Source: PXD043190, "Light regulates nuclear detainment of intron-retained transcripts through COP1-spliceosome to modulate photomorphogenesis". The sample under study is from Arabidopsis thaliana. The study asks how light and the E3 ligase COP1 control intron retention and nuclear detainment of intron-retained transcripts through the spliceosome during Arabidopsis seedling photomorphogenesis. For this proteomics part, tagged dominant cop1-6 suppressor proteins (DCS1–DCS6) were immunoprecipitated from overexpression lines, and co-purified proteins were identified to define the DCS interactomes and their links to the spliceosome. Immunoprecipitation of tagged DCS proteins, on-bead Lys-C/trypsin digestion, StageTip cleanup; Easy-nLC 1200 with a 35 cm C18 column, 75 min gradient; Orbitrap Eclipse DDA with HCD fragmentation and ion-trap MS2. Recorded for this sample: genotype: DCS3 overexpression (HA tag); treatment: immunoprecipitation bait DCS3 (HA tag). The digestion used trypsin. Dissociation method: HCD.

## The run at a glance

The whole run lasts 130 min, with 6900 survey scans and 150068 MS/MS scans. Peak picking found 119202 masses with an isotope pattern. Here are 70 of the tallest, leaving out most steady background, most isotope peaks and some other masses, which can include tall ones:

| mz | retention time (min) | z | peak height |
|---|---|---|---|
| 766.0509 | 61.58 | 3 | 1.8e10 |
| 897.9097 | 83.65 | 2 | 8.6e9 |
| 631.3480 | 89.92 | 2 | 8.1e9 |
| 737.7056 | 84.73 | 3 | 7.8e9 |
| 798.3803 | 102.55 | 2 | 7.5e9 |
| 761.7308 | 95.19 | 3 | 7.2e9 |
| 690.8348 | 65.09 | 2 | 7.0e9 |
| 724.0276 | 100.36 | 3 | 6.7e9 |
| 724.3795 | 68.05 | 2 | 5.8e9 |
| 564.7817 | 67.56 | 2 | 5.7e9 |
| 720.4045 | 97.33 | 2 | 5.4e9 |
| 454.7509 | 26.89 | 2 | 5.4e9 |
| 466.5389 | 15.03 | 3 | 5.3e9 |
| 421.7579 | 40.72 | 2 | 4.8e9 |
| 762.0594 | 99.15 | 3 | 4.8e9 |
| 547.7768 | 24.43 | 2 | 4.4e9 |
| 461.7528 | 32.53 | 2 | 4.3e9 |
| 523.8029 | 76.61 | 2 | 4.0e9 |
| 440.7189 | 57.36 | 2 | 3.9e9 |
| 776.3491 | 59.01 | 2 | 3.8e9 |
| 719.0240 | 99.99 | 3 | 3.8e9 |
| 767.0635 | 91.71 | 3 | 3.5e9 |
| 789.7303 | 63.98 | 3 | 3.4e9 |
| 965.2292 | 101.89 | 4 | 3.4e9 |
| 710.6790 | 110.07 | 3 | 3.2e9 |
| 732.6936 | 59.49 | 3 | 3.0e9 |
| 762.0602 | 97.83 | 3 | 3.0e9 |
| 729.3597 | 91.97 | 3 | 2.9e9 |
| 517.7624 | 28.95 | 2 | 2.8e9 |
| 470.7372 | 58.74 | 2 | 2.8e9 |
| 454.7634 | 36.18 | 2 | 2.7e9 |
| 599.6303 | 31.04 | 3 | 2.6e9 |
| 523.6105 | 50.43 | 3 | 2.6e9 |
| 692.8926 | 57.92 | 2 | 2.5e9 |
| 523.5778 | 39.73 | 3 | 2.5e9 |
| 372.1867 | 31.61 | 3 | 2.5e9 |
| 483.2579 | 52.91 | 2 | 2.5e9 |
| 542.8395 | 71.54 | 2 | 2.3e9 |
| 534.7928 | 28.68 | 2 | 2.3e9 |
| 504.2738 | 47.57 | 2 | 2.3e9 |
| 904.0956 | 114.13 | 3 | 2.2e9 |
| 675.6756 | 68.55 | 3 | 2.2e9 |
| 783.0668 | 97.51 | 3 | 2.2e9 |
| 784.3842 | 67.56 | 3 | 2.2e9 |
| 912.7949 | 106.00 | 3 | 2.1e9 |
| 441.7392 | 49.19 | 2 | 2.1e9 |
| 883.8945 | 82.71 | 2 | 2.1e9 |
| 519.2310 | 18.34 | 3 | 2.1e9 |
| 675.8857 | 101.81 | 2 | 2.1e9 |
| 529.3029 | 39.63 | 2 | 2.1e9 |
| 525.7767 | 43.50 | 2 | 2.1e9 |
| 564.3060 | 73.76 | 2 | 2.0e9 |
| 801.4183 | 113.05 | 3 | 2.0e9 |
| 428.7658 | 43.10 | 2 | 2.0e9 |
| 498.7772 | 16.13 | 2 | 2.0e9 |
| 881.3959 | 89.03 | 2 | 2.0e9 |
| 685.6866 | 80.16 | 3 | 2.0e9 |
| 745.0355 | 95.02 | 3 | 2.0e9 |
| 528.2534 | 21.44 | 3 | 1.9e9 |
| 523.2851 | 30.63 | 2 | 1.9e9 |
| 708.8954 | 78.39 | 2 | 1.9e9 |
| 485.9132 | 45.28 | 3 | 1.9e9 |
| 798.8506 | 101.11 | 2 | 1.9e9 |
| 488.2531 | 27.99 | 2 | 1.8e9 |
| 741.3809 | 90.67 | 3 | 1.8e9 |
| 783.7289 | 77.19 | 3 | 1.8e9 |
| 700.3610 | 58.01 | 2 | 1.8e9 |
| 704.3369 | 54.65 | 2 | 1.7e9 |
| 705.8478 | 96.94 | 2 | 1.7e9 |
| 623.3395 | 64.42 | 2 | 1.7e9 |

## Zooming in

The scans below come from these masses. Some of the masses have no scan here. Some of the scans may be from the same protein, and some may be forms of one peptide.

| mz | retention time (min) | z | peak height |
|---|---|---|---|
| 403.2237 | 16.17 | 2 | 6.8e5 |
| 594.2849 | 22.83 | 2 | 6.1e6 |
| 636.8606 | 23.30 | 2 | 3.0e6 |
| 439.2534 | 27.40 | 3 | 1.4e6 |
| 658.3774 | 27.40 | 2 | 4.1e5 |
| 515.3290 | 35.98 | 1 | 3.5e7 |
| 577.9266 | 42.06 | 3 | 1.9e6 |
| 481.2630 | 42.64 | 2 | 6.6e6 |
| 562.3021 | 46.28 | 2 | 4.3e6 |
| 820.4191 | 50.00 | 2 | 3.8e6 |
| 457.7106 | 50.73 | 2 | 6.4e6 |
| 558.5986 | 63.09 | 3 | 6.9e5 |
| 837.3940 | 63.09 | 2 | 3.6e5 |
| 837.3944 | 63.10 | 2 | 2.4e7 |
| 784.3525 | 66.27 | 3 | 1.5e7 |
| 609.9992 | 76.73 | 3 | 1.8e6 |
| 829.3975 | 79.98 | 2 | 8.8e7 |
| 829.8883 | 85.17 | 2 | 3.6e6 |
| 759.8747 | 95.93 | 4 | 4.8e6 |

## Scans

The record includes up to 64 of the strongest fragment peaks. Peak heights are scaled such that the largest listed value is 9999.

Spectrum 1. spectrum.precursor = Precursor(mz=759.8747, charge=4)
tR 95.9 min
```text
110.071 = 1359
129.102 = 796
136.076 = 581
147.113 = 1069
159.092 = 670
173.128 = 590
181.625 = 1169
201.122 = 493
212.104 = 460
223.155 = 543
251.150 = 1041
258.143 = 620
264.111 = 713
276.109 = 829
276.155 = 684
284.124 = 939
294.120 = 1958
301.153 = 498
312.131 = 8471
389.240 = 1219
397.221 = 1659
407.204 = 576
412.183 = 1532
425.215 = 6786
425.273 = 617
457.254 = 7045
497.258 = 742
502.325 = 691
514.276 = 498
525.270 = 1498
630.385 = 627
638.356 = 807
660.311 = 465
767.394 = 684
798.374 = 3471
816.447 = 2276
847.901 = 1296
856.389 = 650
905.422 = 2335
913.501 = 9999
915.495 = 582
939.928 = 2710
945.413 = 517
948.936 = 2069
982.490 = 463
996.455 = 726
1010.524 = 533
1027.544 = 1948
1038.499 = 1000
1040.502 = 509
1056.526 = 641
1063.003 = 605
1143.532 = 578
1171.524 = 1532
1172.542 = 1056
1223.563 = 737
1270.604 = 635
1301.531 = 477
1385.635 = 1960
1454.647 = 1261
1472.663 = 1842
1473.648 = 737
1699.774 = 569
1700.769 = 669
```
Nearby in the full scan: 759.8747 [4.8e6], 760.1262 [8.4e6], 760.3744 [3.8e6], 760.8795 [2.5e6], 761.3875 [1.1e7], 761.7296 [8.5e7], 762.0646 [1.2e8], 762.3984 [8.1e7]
Peaks accounted for:
| m/z | ion |
|---|---|
| 913.50 | y8 |
| 312.13 | b3 |
| 457.25 | y8(2+) |
| 425.22 | b4 |
| 798.37 | b14(2+) |
| 939.93 | b17-H2O(2+) |
| 905.42 | b16(2+) |
| 816.45 | y7 |
| 948.94 | b17(2+) |
| 294.12 | b3-H2O |
| 1027.54 | y9 |
| 397.22 | a4 |
| 412.18 | internal PGEQ |
| 525.27 | internal PGEQI |
| 110.07 | imm. H |
| 847.90 | b15(2+) |
| 389.24 | y3 |
| 147.11 | y1 |
| 251.15 | internal HL |
| 284.12 | internal PGE |
| 638.36 | internal PGEQIL |
| 129.10 | y1-H2O |
| 502.33 | y4 |
| 276.16 | y2 |
| 630.39 | y5 |
| 258.14 | y2-H2O |
| 425.27 | internal LPLT |
| 173.13 | internal SL-CO |
| 136.08 | imm. Y |
| 1143.53 | b10 |
| 407.20 | b4-H2O |
| 223.16 | internal HL-CO |
| 1010.52 | y9-NH3 |
| 514.28 | y9(2+) |
| 201.12 | internal SL |
| 212.10 | internal NP |
Potential peptides:
1. SSHLPLTEYDHSLDVDSLNPGEQILEK | 99%

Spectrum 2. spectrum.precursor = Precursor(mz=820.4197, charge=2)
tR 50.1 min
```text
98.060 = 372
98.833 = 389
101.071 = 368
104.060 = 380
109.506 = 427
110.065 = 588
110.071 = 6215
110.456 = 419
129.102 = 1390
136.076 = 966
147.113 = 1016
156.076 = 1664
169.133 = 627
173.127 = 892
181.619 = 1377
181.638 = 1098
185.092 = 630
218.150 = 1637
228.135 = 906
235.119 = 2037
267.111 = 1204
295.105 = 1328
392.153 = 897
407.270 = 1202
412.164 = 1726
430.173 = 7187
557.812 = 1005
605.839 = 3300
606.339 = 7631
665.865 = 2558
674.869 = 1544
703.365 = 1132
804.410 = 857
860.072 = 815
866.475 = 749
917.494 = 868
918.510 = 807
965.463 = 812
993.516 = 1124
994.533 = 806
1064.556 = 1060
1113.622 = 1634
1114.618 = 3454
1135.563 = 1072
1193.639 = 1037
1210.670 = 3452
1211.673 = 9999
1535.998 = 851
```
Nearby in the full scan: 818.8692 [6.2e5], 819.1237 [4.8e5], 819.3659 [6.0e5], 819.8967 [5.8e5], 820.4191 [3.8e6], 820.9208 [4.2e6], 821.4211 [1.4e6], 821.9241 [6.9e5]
Peaks accounted for:
| m/z | ion |
|---|---|
| 430.17 | b3 |
| 110.07 | imm. H |
| 1210.67 | y11 |
| 605.84 | y11(2+) |
| 235.12 | internal HP |
| 412.16 | b3-H2O |
| 218.15 | y2 |
| 1113.62 | y10 |
| 129.10 | y1-H2O |
| 267.11 | internal EH |
| 703.37 | y6 |
| 1193.64 | y11-NH3 |
| 147.11 | y1 |
| 136.08 | imm. Y |
| 917.49 | y8 |
| 804.41 | y7 |
| 101.07 | imm. Q |
Potential peptides:
1. YEHPPVLTVEEQAK | 99%

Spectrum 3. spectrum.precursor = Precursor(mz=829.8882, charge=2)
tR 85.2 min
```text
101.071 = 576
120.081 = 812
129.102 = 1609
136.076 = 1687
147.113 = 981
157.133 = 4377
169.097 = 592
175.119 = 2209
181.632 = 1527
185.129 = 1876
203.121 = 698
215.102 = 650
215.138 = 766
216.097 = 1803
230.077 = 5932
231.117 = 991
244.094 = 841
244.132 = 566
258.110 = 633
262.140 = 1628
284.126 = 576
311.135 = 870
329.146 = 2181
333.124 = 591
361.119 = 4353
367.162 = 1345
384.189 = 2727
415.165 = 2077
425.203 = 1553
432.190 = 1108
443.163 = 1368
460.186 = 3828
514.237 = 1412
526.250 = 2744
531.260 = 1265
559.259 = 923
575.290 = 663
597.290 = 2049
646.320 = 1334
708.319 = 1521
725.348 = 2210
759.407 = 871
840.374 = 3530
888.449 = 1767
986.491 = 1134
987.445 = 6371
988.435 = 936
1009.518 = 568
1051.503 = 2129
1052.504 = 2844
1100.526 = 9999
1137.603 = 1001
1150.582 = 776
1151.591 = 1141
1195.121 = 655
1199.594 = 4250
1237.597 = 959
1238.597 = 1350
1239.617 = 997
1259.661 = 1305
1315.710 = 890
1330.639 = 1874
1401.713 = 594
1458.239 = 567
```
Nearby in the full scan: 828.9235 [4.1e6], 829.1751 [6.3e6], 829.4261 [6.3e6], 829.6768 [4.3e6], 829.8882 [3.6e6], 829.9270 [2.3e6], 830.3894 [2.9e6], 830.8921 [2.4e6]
Peaks accounted for:
| m/z | ion |
|---|---|
| 1100.53 | y9 |
| 987.45 | y8 |
| 230.08 | internal N(deam)N |
| 361.12 | internal N(deam)NM |
| 1199.59 | y10 |
| 460.19 | b4 |
| 840.37 | y7 |
| 526.25 | y4 |
| 725.35 | y6 |
| 329.15 | b3 |
| 597.29 | y5 |
| 1330.64 | y11 |
| 216.10 | internal DQ-CO |
| 136.08 | imm. Y |
| 262.14 | y2 |
| 129.10 | y1-H2O |
| 425.20 | y3 |
| 708.32 | y6-NH3 |
| 443.16 | b4-NH3 |
| 531.26 | a5 |
| 432.19 | a4 |
| 231.12 | internal MV |
| 147.11 | y1 |
| 559.26 | b5 |
| 311.14 | b3-H2O |
| 244.09 | internal DQ |
| 120.08 | imm. F |
| 203.12 | internal MV-CO |
| 215.10 | b2 |
| 101.07 | imm. Q |
| 244.13 | y2-H2O |
Potential peptides:
1. VN(deam)NMVLFDQATYDK | 98%

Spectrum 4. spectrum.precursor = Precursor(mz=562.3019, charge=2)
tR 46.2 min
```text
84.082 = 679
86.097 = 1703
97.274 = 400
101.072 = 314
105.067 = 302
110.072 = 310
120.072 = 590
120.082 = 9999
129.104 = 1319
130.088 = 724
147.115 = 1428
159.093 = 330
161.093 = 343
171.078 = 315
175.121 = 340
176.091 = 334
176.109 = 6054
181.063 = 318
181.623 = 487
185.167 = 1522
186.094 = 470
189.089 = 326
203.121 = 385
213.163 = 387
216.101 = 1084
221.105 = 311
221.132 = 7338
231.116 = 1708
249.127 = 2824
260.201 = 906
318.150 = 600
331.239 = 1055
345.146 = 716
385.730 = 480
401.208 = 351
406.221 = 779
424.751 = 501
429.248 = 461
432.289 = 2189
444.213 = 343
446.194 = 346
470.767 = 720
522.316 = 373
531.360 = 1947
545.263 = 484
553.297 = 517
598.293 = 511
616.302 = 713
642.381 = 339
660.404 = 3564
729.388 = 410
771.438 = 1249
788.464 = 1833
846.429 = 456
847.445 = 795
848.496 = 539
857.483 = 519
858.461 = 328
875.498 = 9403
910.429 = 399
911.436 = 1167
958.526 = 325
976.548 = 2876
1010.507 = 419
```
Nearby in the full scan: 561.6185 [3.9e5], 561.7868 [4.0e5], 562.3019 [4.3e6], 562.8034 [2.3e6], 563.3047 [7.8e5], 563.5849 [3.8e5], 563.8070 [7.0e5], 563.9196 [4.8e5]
Peaks accounted for:
| m/z | ion |
|---|---|
| 120.08 | imm. F |
| 875.50 | y8 |
| 221.13 | a2 |
| 660.40 | y6 |
| 976.55 | y9 |
| 249.13 | b2 |
| 432.29 | y4 |
| 531.36 | y5 |
| 788.46 | y7 |
| 231.12 | b2-H2O |
| 86.10 | imm. L/I |
| 147.12 | y1 |
| 129.10 | y1-H2O |
| 771.44 | y7-NH3 |
| 216.10 | internal SQ |
| 331.24 | y3 |
| 260.20 | y2 |
| 130.09 | y1-NH3 |
| 345.15 | internal SQE |
| 84.08 | imm. K-NH3 |
| 318.15 | b3-H2O |
| 857.48 | y8-H2O |
| 385.73 | y7-H2O(2+) |
| 429.25 | y8-H2O(2+) |
| 401.21 | internal EVTA |
| 446.19 | internal TSQE |
| 161.09 | internal TS-CO |
| 444.21 | internal SQEV |
| 189.09 | internal TS |
| 171.08 | internal TS-H2O |
| 101.07 | imm. Q |
Potential peptides:
1. FTSQEVTALK | 99%

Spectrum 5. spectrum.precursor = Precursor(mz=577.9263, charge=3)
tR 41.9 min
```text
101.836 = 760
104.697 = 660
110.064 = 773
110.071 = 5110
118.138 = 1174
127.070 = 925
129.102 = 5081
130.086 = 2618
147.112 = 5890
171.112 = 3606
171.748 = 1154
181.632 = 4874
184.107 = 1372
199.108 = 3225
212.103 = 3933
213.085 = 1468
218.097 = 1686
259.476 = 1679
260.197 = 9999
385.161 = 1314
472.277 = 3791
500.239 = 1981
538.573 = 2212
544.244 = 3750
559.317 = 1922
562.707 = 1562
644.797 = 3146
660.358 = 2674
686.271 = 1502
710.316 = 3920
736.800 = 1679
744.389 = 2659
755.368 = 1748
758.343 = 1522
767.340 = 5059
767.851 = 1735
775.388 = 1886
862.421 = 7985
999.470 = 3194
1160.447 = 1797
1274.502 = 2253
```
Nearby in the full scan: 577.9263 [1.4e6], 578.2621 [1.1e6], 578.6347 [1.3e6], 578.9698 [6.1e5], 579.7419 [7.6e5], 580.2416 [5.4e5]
Peaks accounted for:
| m/z | ion |
|---|---|
| 260.20 | y2 |
| 862.42 | y8 |
| 147.11 | y1 |
| 110.07 | imm. H |
| 129.10 | y1-H2O |
| 767.34 | y14(2+) |
| 212.10 | internal PN |
| 710.32 | y13(2+) |
| 472.28 | y4 |
| 544.24 | y15(3+) |
| 171.11 | a2 |
| 199.11 | b2 |
| 999.47 | y9 |
| 644.80 | y12(2+) |
| 660.36 | y6 |
| 130.09 | y1-NH3 |
| 500.24 | y9(2+) |
| 559.32 | y5 |
| 775.39 | y7 |
| 736.80 | b14(2+) |
| 758.34 | y7-NH3 |
| 213.09 | internal PD |
| 184.11 | internal PN-CO |
Potential peptides:
1. TPNMSAMHSDTSPDLK | 99%

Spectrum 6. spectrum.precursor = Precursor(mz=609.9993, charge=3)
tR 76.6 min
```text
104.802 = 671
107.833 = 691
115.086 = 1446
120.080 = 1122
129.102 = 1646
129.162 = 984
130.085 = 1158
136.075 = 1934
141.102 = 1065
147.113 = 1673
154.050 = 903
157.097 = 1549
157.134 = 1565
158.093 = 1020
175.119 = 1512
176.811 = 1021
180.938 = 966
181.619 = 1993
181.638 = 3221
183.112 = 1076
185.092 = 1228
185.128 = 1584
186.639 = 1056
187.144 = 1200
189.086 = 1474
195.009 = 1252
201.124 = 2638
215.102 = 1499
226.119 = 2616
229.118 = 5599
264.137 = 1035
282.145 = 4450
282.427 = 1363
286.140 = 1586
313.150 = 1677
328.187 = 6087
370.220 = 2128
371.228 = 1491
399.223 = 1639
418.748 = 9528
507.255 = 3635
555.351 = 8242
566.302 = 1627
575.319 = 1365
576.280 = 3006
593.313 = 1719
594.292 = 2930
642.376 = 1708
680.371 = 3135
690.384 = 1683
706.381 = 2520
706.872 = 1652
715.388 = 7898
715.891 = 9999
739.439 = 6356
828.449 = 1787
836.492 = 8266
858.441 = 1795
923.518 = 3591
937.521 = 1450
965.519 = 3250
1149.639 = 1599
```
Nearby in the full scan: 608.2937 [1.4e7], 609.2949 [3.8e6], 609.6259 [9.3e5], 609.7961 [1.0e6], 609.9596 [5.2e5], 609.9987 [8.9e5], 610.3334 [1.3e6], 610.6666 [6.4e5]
Peaks accounted for:
| m/z | ion |
|---|---|
| 715.89 | y14(2+) iso1 |
| 418.75 | y8(2+) |
| 836.49 | y8 |
| 555.35 | y5 |
| 715.39 | y14(2+) |
| 739.44 | y7 |
| 328.19 | b3 |
| 229.12 | b2 |
| 282.15 | internal PPS |
| 507.26 | internal PPSPQ |
| 923.52 | y9 |
| 680.37 | b7 |
| 594.29 | internal PPSPQS |
| 201.12 | a2 |
| 226.12 | internal PQ |
| 706.38 | y14-H2O(2+) |
| 370.22 | y7(2+) |
| 642.38 | y6 |
| 313.15 | internal SPQ |
| 147.11 | y1 |
| 706.87 | y14-NH3(2+) |
| 129.10 | y1-H2O |
| 399.22 | b4 |
| 566.30 | y11-NH3(2+) |
| 286.14 | internal DVA |
| 157.10 | internal PS-CO |
| 215.10 | internal DV |
| 371.23 | a4 |
| 575.32 | b6-H2O |
| 185.09 | internal PS |
| 130.09 | y1-NH3 |
| 264.14 | internal PPS-H2O |
Potential peptides:
1. LDVAPPSPQSPPSPPTLK | 99%

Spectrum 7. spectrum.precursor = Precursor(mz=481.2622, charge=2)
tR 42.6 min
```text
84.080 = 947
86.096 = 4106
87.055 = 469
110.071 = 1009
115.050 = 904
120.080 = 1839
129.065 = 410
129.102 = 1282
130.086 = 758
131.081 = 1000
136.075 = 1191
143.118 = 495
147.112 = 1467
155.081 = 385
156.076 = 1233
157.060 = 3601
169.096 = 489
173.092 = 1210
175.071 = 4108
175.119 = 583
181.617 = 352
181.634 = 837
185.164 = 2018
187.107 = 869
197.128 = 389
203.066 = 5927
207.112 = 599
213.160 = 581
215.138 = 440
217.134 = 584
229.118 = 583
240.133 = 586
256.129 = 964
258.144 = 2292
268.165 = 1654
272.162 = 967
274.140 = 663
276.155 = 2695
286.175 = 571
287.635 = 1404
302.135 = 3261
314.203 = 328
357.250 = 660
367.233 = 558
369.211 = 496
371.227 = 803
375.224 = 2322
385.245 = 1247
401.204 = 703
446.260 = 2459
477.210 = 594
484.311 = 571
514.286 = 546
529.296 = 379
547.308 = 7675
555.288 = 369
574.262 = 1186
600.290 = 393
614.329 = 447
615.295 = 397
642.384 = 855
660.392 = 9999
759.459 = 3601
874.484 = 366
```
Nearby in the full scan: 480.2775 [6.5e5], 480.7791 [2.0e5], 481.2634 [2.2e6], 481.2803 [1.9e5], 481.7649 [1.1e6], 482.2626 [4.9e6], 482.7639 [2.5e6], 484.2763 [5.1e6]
Peaks accounted for:
| m/z | ion |
|---|---|
| 660.39 | y6 |
| 547.31 | y5 |
| 203.07 | b2 |
| 175.07 | a2 |
| 86.10 | imm. L/I |
| 759.46 | y7 |
| 302.14 | b3 |
| 276.16 | y2 |
| 446.26 | y4 |
| 375.22 | y3 |
| 258.14 | y2-H2O |
| 185.16 | internal VL-CO |
| 268.17 | internal LTA-H2O |
| 147.11 | y1 |
| 129.10 | y1-H2O |
| 385.25 | internal VLTA |
| 173.09 | internal TA |
| 272.16 | internal TAV |
| 84.08 | imm. K-NH3 |
| 642.38 | y6-H2O |
| 371.23 | y7-H2O(2+) |
| 130.09 | y1-NH3 |
| 401.20 | internal TAVE |
| 274.14 | a3 |
| 229.12 | internal VE |
| 213.16 | internal VL |
| 286.18 | internal LTA |
| 215.14 | internal LT |
| 197.13 | internal LT-H2O |
| 155.08 | internal TA-H2O |
| 529.30 | y5-H2O |
| 874.48 | y8 |
Potential peptides:
1. SDVLTAVEK | 99%

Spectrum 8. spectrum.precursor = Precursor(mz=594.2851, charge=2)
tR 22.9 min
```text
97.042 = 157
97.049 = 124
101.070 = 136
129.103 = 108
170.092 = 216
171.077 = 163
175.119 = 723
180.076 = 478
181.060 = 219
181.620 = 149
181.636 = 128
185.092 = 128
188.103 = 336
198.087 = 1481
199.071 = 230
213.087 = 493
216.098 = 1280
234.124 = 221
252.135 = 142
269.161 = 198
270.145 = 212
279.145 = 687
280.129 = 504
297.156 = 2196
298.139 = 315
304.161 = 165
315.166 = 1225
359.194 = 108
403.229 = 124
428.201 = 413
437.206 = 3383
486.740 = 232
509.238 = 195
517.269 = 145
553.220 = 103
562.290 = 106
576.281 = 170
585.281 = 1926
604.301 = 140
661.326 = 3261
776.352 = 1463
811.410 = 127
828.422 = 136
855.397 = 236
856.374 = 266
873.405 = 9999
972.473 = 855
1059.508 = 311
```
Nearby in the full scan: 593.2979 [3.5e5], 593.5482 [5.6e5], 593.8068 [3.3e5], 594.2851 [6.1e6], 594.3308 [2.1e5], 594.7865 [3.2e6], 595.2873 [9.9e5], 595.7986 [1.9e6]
Peaks accounted for:
| m/z | ion |
|---|---|
| 873.41 | y8 |
| 437.21 | y8(2+) |
| 661.33 | y6 |
| 297.16 | b3-H2O |
| 585.28 | p-H2O(2+) |
| 198.09 | b2-H2O |
| 776.35 | y7 |
| 216.10 | b2 |
| 315.17 | b3 |
| 972.47 | y9 |
| 175.12 | y1 |
| 213.09 | internal PD |
| 428.20 | y8-H2O(2+) |
| 188.10 | a2 |
| 298.14 | b3-NH3 |
| 1059.51 | y10 |
| 856.37 | y8-NH3 |
| 855.40 | y8-H2O |
| 486.74 | y9(2+) |
| 199.07 | b2-NH3 |
| 509.24 | b5-H2O |
| 304.16 | y2 |
| 517.27 | y4 |
| 604.30 | y5 |
| 101.07 | a1 |
| 185.09 | internal PD-CO |
| 403.23 | y3 |
Potential peptides:
1. QSVPDGSNVER | 99%

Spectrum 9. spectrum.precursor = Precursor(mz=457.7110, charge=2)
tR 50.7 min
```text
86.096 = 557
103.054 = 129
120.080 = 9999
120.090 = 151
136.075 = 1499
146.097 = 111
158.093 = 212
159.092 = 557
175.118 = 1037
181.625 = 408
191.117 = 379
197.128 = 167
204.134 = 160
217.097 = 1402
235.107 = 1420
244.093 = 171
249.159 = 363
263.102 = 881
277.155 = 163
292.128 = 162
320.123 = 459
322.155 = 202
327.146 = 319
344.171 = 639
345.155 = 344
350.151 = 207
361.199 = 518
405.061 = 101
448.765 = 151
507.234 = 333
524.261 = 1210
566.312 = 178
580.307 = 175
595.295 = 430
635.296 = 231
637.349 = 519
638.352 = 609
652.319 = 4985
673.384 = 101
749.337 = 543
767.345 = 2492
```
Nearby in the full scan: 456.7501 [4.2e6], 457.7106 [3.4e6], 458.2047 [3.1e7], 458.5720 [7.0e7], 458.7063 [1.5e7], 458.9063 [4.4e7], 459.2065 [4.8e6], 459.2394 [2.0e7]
Peaks accounted for:
| m/z | ion |
|---|---|
| 120.08 | imm. F |
| 652.32 | y5 |
| 767.35 | y6 |
| 136.08 | imm. Y |
| 235.11 | a2 |
| 524.26 | y3 |
| 175.12 | y1 |
| 263.10 | b2 |
| 344.17 | y2-NH3 |
| 159.09 | imm. W |
| 749.34 | y6-H2O |
| 361.20 | y2 |
| 320.12 | b3 |
| 595.30 | y4 |
| 507.23 | y3-NH3 |
| 635.30 | y5-NH3 |
| 158.09 | y1-NH3 |
| 350.15 | internal YW |
| 322.16 | internal YW-CO |
| 244.09 | internal DGA |
| 292.13 | a3 |
Potential peptides:
1. FDGAYWR | 99%

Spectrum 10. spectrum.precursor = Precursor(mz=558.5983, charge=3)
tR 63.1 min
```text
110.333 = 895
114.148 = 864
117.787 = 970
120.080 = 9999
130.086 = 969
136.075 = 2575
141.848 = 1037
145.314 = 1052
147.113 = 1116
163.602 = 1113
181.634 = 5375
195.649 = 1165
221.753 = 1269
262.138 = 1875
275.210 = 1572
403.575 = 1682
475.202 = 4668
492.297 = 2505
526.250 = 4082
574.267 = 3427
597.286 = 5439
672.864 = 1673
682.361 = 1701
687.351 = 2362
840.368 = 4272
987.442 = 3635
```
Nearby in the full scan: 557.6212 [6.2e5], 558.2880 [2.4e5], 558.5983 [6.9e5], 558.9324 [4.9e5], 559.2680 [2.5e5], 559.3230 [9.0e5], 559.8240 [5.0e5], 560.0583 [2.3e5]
Against scan 3, this peptide measures about 15.01 Da heavier. Recurring here: that scan's y1, y2, y4, y5, y7 and y8. Shifted by that mass: that scan's b4 to 475.20, b5 to 574.27.
Peaks accounted for:
| m/z | ion |
|---|---|
| 120.08 | imm. F |
| 597.29 | y5 |
| 475.20 | b4 |
| 840.37 | y7 |
| 526.25 | y4 |
| 987.44 | y8 |
| 574.27 | b5 |
| 136.08 | imm. Y |
| 687.35 | b6 |
| 262.14 | y2 |
| 147.11 | y1 |
| 130.09 | y1-NH3 |
Potential peptides:
1. VNNM(ox)VLFDQATYDK | 99%

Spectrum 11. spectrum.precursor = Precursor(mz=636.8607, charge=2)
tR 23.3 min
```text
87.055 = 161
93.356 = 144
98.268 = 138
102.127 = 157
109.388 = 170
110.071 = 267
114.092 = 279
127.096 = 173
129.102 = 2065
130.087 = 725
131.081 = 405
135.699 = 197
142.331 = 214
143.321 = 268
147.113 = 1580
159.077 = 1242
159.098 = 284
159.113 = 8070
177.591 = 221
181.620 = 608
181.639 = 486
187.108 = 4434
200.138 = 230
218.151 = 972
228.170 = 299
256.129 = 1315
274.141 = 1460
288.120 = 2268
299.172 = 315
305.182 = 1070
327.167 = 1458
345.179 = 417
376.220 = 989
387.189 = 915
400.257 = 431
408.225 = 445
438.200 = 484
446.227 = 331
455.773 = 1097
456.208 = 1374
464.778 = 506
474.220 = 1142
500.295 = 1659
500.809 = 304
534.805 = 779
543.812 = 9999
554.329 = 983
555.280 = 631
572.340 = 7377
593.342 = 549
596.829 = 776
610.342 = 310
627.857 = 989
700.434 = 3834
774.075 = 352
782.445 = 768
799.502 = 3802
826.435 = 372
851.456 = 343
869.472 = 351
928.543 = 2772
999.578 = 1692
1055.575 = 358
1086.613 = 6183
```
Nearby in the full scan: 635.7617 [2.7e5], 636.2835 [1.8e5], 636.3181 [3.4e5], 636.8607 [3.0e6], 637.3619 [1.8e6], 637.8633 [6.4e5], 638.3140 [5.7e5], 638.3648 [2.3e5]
Peaks accounted for:
| m/z | ion |
|---|---|
| 543.81 | y11(2+) |
| 159.11 | a2 |
| 572.34 | y6 |
| 1086.61 | y11 |
| 187.11 | b2 |
| 700.43 | y7 |
| 799.50 | y8 |
| 928.54 | y9 |
| 288.12 | internal SAE |
| 129.10 | y1-H2O |
| 999.58 | y10 |
| 500.30 | y10(2+) |
| 147.11 | y1 |
| 274.14 | b3 |
| 327.17 | b4-H2O |
| 456.21 | b5-H2O |
| 256.13 | b3-H2O |
| 159.08 | internal SA |
| 474.22 | b5 |
| 455.77 | y9-H2O(2+) |
| 305.18 | y3 |
| 376.22 | y4 |
| 627.86 | p-H2O(2+) |
| 554.33 | y6-H2O |
| 218.15 | y2 |
| 387.19 | internal VSAE |
| 534.81 | y11-H2O(2+) |
| 130.09 | y1-NH3 |
| 555.28 | b6-H2O |
| 593.34 | y12(2+) |
| 464.78 | y9(2+) |
| 400.26 | y8(2+) |
| 345.18 | b4 |
| 131.08 | internal SA-CO |
| 1055.58 | b11 |
| 446.23 | a5 |
| 228.17 | internal VK |
| 200.14 | y2-H2O |
Potential peptides:
1. SVSAEVKPVASAK | 99%

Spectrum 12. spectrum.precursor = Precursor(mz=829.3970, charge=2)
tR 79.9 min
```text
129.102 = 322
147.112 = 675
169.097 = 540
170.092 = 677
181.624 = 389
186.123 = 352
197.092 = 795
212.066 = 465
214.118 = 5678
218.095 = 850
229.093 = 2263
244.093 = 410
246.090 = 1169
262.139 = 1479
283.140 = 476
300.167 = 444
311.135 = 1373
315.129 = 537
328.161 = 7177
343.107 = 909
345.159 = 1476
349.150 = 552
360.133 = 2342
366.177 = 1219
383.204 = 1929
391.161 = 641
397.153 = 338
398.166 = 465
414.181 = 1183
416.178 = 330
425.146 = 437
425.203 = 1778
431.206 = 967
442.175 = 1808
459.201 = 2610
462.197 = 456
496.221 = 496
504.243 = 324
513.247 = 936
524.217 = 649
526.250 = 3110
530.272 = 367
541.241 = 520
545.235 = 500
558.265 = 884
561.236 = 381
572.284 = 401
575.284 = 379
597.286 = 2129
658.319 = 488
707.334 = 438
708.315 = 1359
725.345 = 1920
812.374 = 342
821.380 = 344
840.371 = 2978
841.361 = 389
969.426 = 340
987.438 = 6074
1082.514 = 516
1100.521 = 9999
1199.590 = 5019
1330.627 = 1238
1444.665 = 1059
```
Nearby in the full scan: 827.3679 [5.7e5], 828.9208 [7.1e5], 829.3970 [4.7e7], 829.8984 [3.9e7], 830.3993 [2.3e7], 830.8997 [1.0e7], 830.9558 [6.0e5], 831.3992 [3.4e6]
Against scan 3, this peptide measures about 0.98 Da lighter. Shared peaks include that scan's y4, y5, y6, y7, y8, y9, y10 and y11. Shifted by that mass: that scan's b2 to 214.12, b3 to 328.16, b4 to 459.20, b5 to 558.27.
Peaks accounted for:
| m/z | ion |
|---|---|
| 1100.52 | y9 |
| 328.16 | b3 |
| 987.44 | y8 |
| 214.12 | b2 |
| 1199.59 | y10 |
| 526.25 | y4 |
| 840.37 | y7 |
| 459.20 | b4 |
| 360.13 | internal NNM |
| 229.09 | internal NN |
| 597.29 | y5 |
| 725.35 | y6 |
| 442.18 | b4-NH3 |
| 425.20 | y3 |
| 262.14 | y2 |
| 345.16 | internal NMV |
| 311.14 | b3-NH3 |
| 708.32 | y6-NH3 |
| 1330.63 | y11 |
| 246.09 | internal NM |
| 1444.67 | y12 |
| 431.21 | a4 |
| 558.27 | b5 |
| 218.10 | internal NM-CO |
| 197.09 | b2-NH3 |
| 147.11 | y1 |
| 391.16 | internal FDQ |
| 315.13 | internal DQA |
| 541.24 | b5-NH3 |
| 1082.51 | y9-H2O |
| 462.20 | internal FDQA |
| 300.17 | a3 |
| 707.33 | y6-H2O |
| 244.09 | internal DQ |
| 530.27 | a5 |
| 186.12 | a2 |
| 969.43 | y8-H2O |
| 416.18 | internal DQAT |
| 504.24 | internal LFDQ |
| 129.10 | y1-H2O |
Potential peptides:
1. VNNMVLFDQATYDK | 99%

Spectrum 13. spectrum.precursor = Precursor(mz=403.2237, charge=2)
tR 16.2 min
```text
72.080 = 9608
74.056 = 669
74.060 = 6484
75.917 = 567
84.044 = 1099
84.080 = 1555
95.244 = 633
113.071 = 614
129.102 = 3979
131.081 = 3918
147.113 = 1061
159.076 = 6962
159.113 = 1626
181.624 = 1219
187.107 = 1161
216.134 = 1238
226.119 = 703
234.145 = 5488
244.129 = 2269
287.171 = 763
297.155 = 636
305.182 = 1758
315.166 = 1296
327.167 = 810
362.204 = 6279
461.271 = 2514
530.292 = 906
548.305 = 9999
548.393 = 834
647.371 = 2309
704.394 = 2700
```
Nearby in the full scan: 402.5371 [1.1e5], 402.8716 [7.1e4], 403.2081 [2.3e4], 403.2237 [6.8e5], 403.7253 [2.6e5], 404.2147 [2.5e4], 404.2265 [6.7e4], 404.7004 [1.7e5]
Peaks accounted for:
| m/z | ion |
|---|---|
| 548.31 | y6 |
| 72.08 | imm. V |
| 159.08 | b2 |
| 74.06 | a1 |
| 362.20 | y4 |
| 234.15 | y2 |
| 129.10 | y1-H2O |
| 131.08 | a2 |
| 704.39 | y8 |
| 461.27 | y5 |
| 647.37 | y7 |
| 244.13 | internal GVS |
| 305.18 | y3 |
| 159.11 | internal VS-CO |
| 84.08 | imm. K-NH3 |
| 315.17 | internal SVGA |
| 216.13 | y2-H2O |
| 187.11 | internal VS |
| 147.11 | y1 |
| 530.29 | y6-H2O |
| 327.17 | b4-H2O |
| 287.17 | y3-H2O |
| 226.12 | internal GVS-H2O |
Potential peptides:
1. TGVSVGASK | 99%

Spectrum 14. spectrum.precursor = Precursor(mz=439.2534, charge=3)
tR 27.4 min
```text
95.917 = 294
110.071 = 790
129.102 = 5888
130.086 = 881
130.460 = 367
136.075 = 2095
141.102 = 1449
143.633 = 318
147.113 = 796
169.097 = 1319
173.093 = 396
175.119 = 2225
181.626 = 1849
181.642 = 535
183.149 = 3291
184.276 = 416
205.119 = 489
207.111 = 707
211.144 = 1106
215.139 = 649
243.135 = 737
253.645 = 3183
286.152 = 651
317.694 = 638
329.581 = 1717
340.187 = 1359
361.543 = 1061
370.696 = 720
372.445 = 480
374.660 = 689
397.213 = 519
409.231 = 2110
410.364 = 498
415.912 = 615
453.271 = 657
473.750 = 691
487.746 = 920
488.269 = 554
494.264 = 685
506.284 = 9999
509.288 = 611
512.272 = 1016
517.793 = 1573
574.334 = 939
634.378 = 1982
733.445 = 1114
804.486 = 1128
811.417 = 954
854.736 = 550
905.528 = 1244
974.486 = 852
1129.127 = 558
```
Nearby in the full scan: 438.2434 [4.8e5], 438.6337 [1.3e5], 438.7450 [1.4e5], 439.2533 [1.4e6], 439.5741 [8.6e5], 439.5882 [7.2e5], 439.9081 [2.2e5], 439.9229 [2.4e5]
Peaks accounted for:
| m/z | ion |
|---|---|
| 506.28 | y4 |
| 183.15 | internal PI-CO |
| 253.65 | y4(2+) |
| 175.12 | y1 |
| 409.23 | y3 |
| 634.38 | y5 |
| 517.79 | y9(2+) |
| 141.10 | a2 |
| 340.19 | internal PIE |
| 169.10 | b2 |
| 905.53 | y8 |
| 804.49 | y7 |
| 733.45 | y6 |
| 211.14 | internal PI |
| 512.27 | b5 |
| 574.33 | y10(2+) |
| 110.07 | imm. H |
| 243.14 | internal IE |
| 494.26 | b5-H2O |
| 453.27 | y8(2+) |
| 215.14 | internal IE-CO |
| 317.69 | y5(2+) |
| 205.12 | y3(2+) |
| 173.09 | internal TA |
Potential peptides:
1. APIETAVKPPHR | 99%

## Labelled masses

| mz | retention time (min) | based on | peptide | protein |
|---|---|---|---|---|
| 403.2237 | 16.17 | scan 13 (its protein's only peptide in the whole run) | TGVSVGASK | UGT73B2 (rests on one peptide) |
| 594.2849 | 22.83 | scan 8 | QSVPDGSNVER | NIG (A0A178V2M7) |
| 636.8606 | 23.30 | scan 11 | SVSAEVKPVASAK | hypothetical protein (A0A7G2DVQ6) |
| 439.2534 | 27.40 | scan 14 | APIETAVKPPHR | TS1 |
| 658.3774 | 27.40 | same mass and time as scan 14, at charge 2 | APIETAVKPPHR | TS1 |
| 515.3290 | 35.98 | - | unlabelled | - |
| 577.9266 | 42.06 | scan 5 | TPNMSAMHSDTSPDLK | HXK2 |
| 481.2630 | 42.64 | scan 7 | SDVLTAVEK | SMT1 |
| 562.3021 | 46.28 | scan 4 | FTSQEVTALK | NIG (A0A178V2M7) |
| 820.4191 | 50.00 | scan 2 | YEHPPVLTVEEQAK | hypothetical protein (A0A7G2DVQ6) |
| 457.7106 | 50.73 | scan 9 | FDGAYWR | TS1 |
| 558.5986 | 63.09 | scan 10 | VNNM(ox)VLFDQATYDK | RPS25D (or a close relative) |
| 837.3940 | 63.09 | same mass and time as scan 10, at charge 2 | VNNM(ox)VLFDQATYDK | RPS25D (or a close relative) |
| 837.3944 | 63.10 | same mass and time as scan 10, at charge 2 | VNNM(ox)VLFDQATYDK | RPS25D (or a close relative) |
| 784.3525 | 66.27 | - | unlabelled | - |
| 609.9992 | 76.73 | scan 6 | LDVAPPSPQSPPSPPTLK | HCF173 |
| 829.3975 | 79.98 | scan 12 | VNNMVLFDQATYDK | RPS25D (or a close relative) |
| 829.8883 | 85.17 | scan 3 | VN(deam)NMVLFDQATYDK | RPS25D (or a close relative) |
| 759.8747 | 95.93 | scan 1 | SSHLPLTEYDHSLDVDSLNPGEQILEK | HXK2 |

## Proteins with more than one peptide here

- Scans 1 and 5: 2 peptides of Hexokinase-2 (HXK2, P93834). These scans cover residues 290-316 and 357-372 of its 502 residues.
- Scans 2 and 11: 2 peptides of hypothetical protein (AT9943_LOCUS3190, A0A7G2DVQ6). These scans cover residues 22-35 and 219-231 of its 320 residues.
- Scans 4 and 8: 2 peptides of NIG (AXX17_At4g15140, A0A178V2M7). These scans cover residues 69-78 and 98-108 of its 602 residues.
- Scans 9 and 14: 2 peptides of Threonine synthase 1, chloroplastic (TS1, Q9S7B5). These scans cover residues 48-59 and 123-129 of its 526 residues.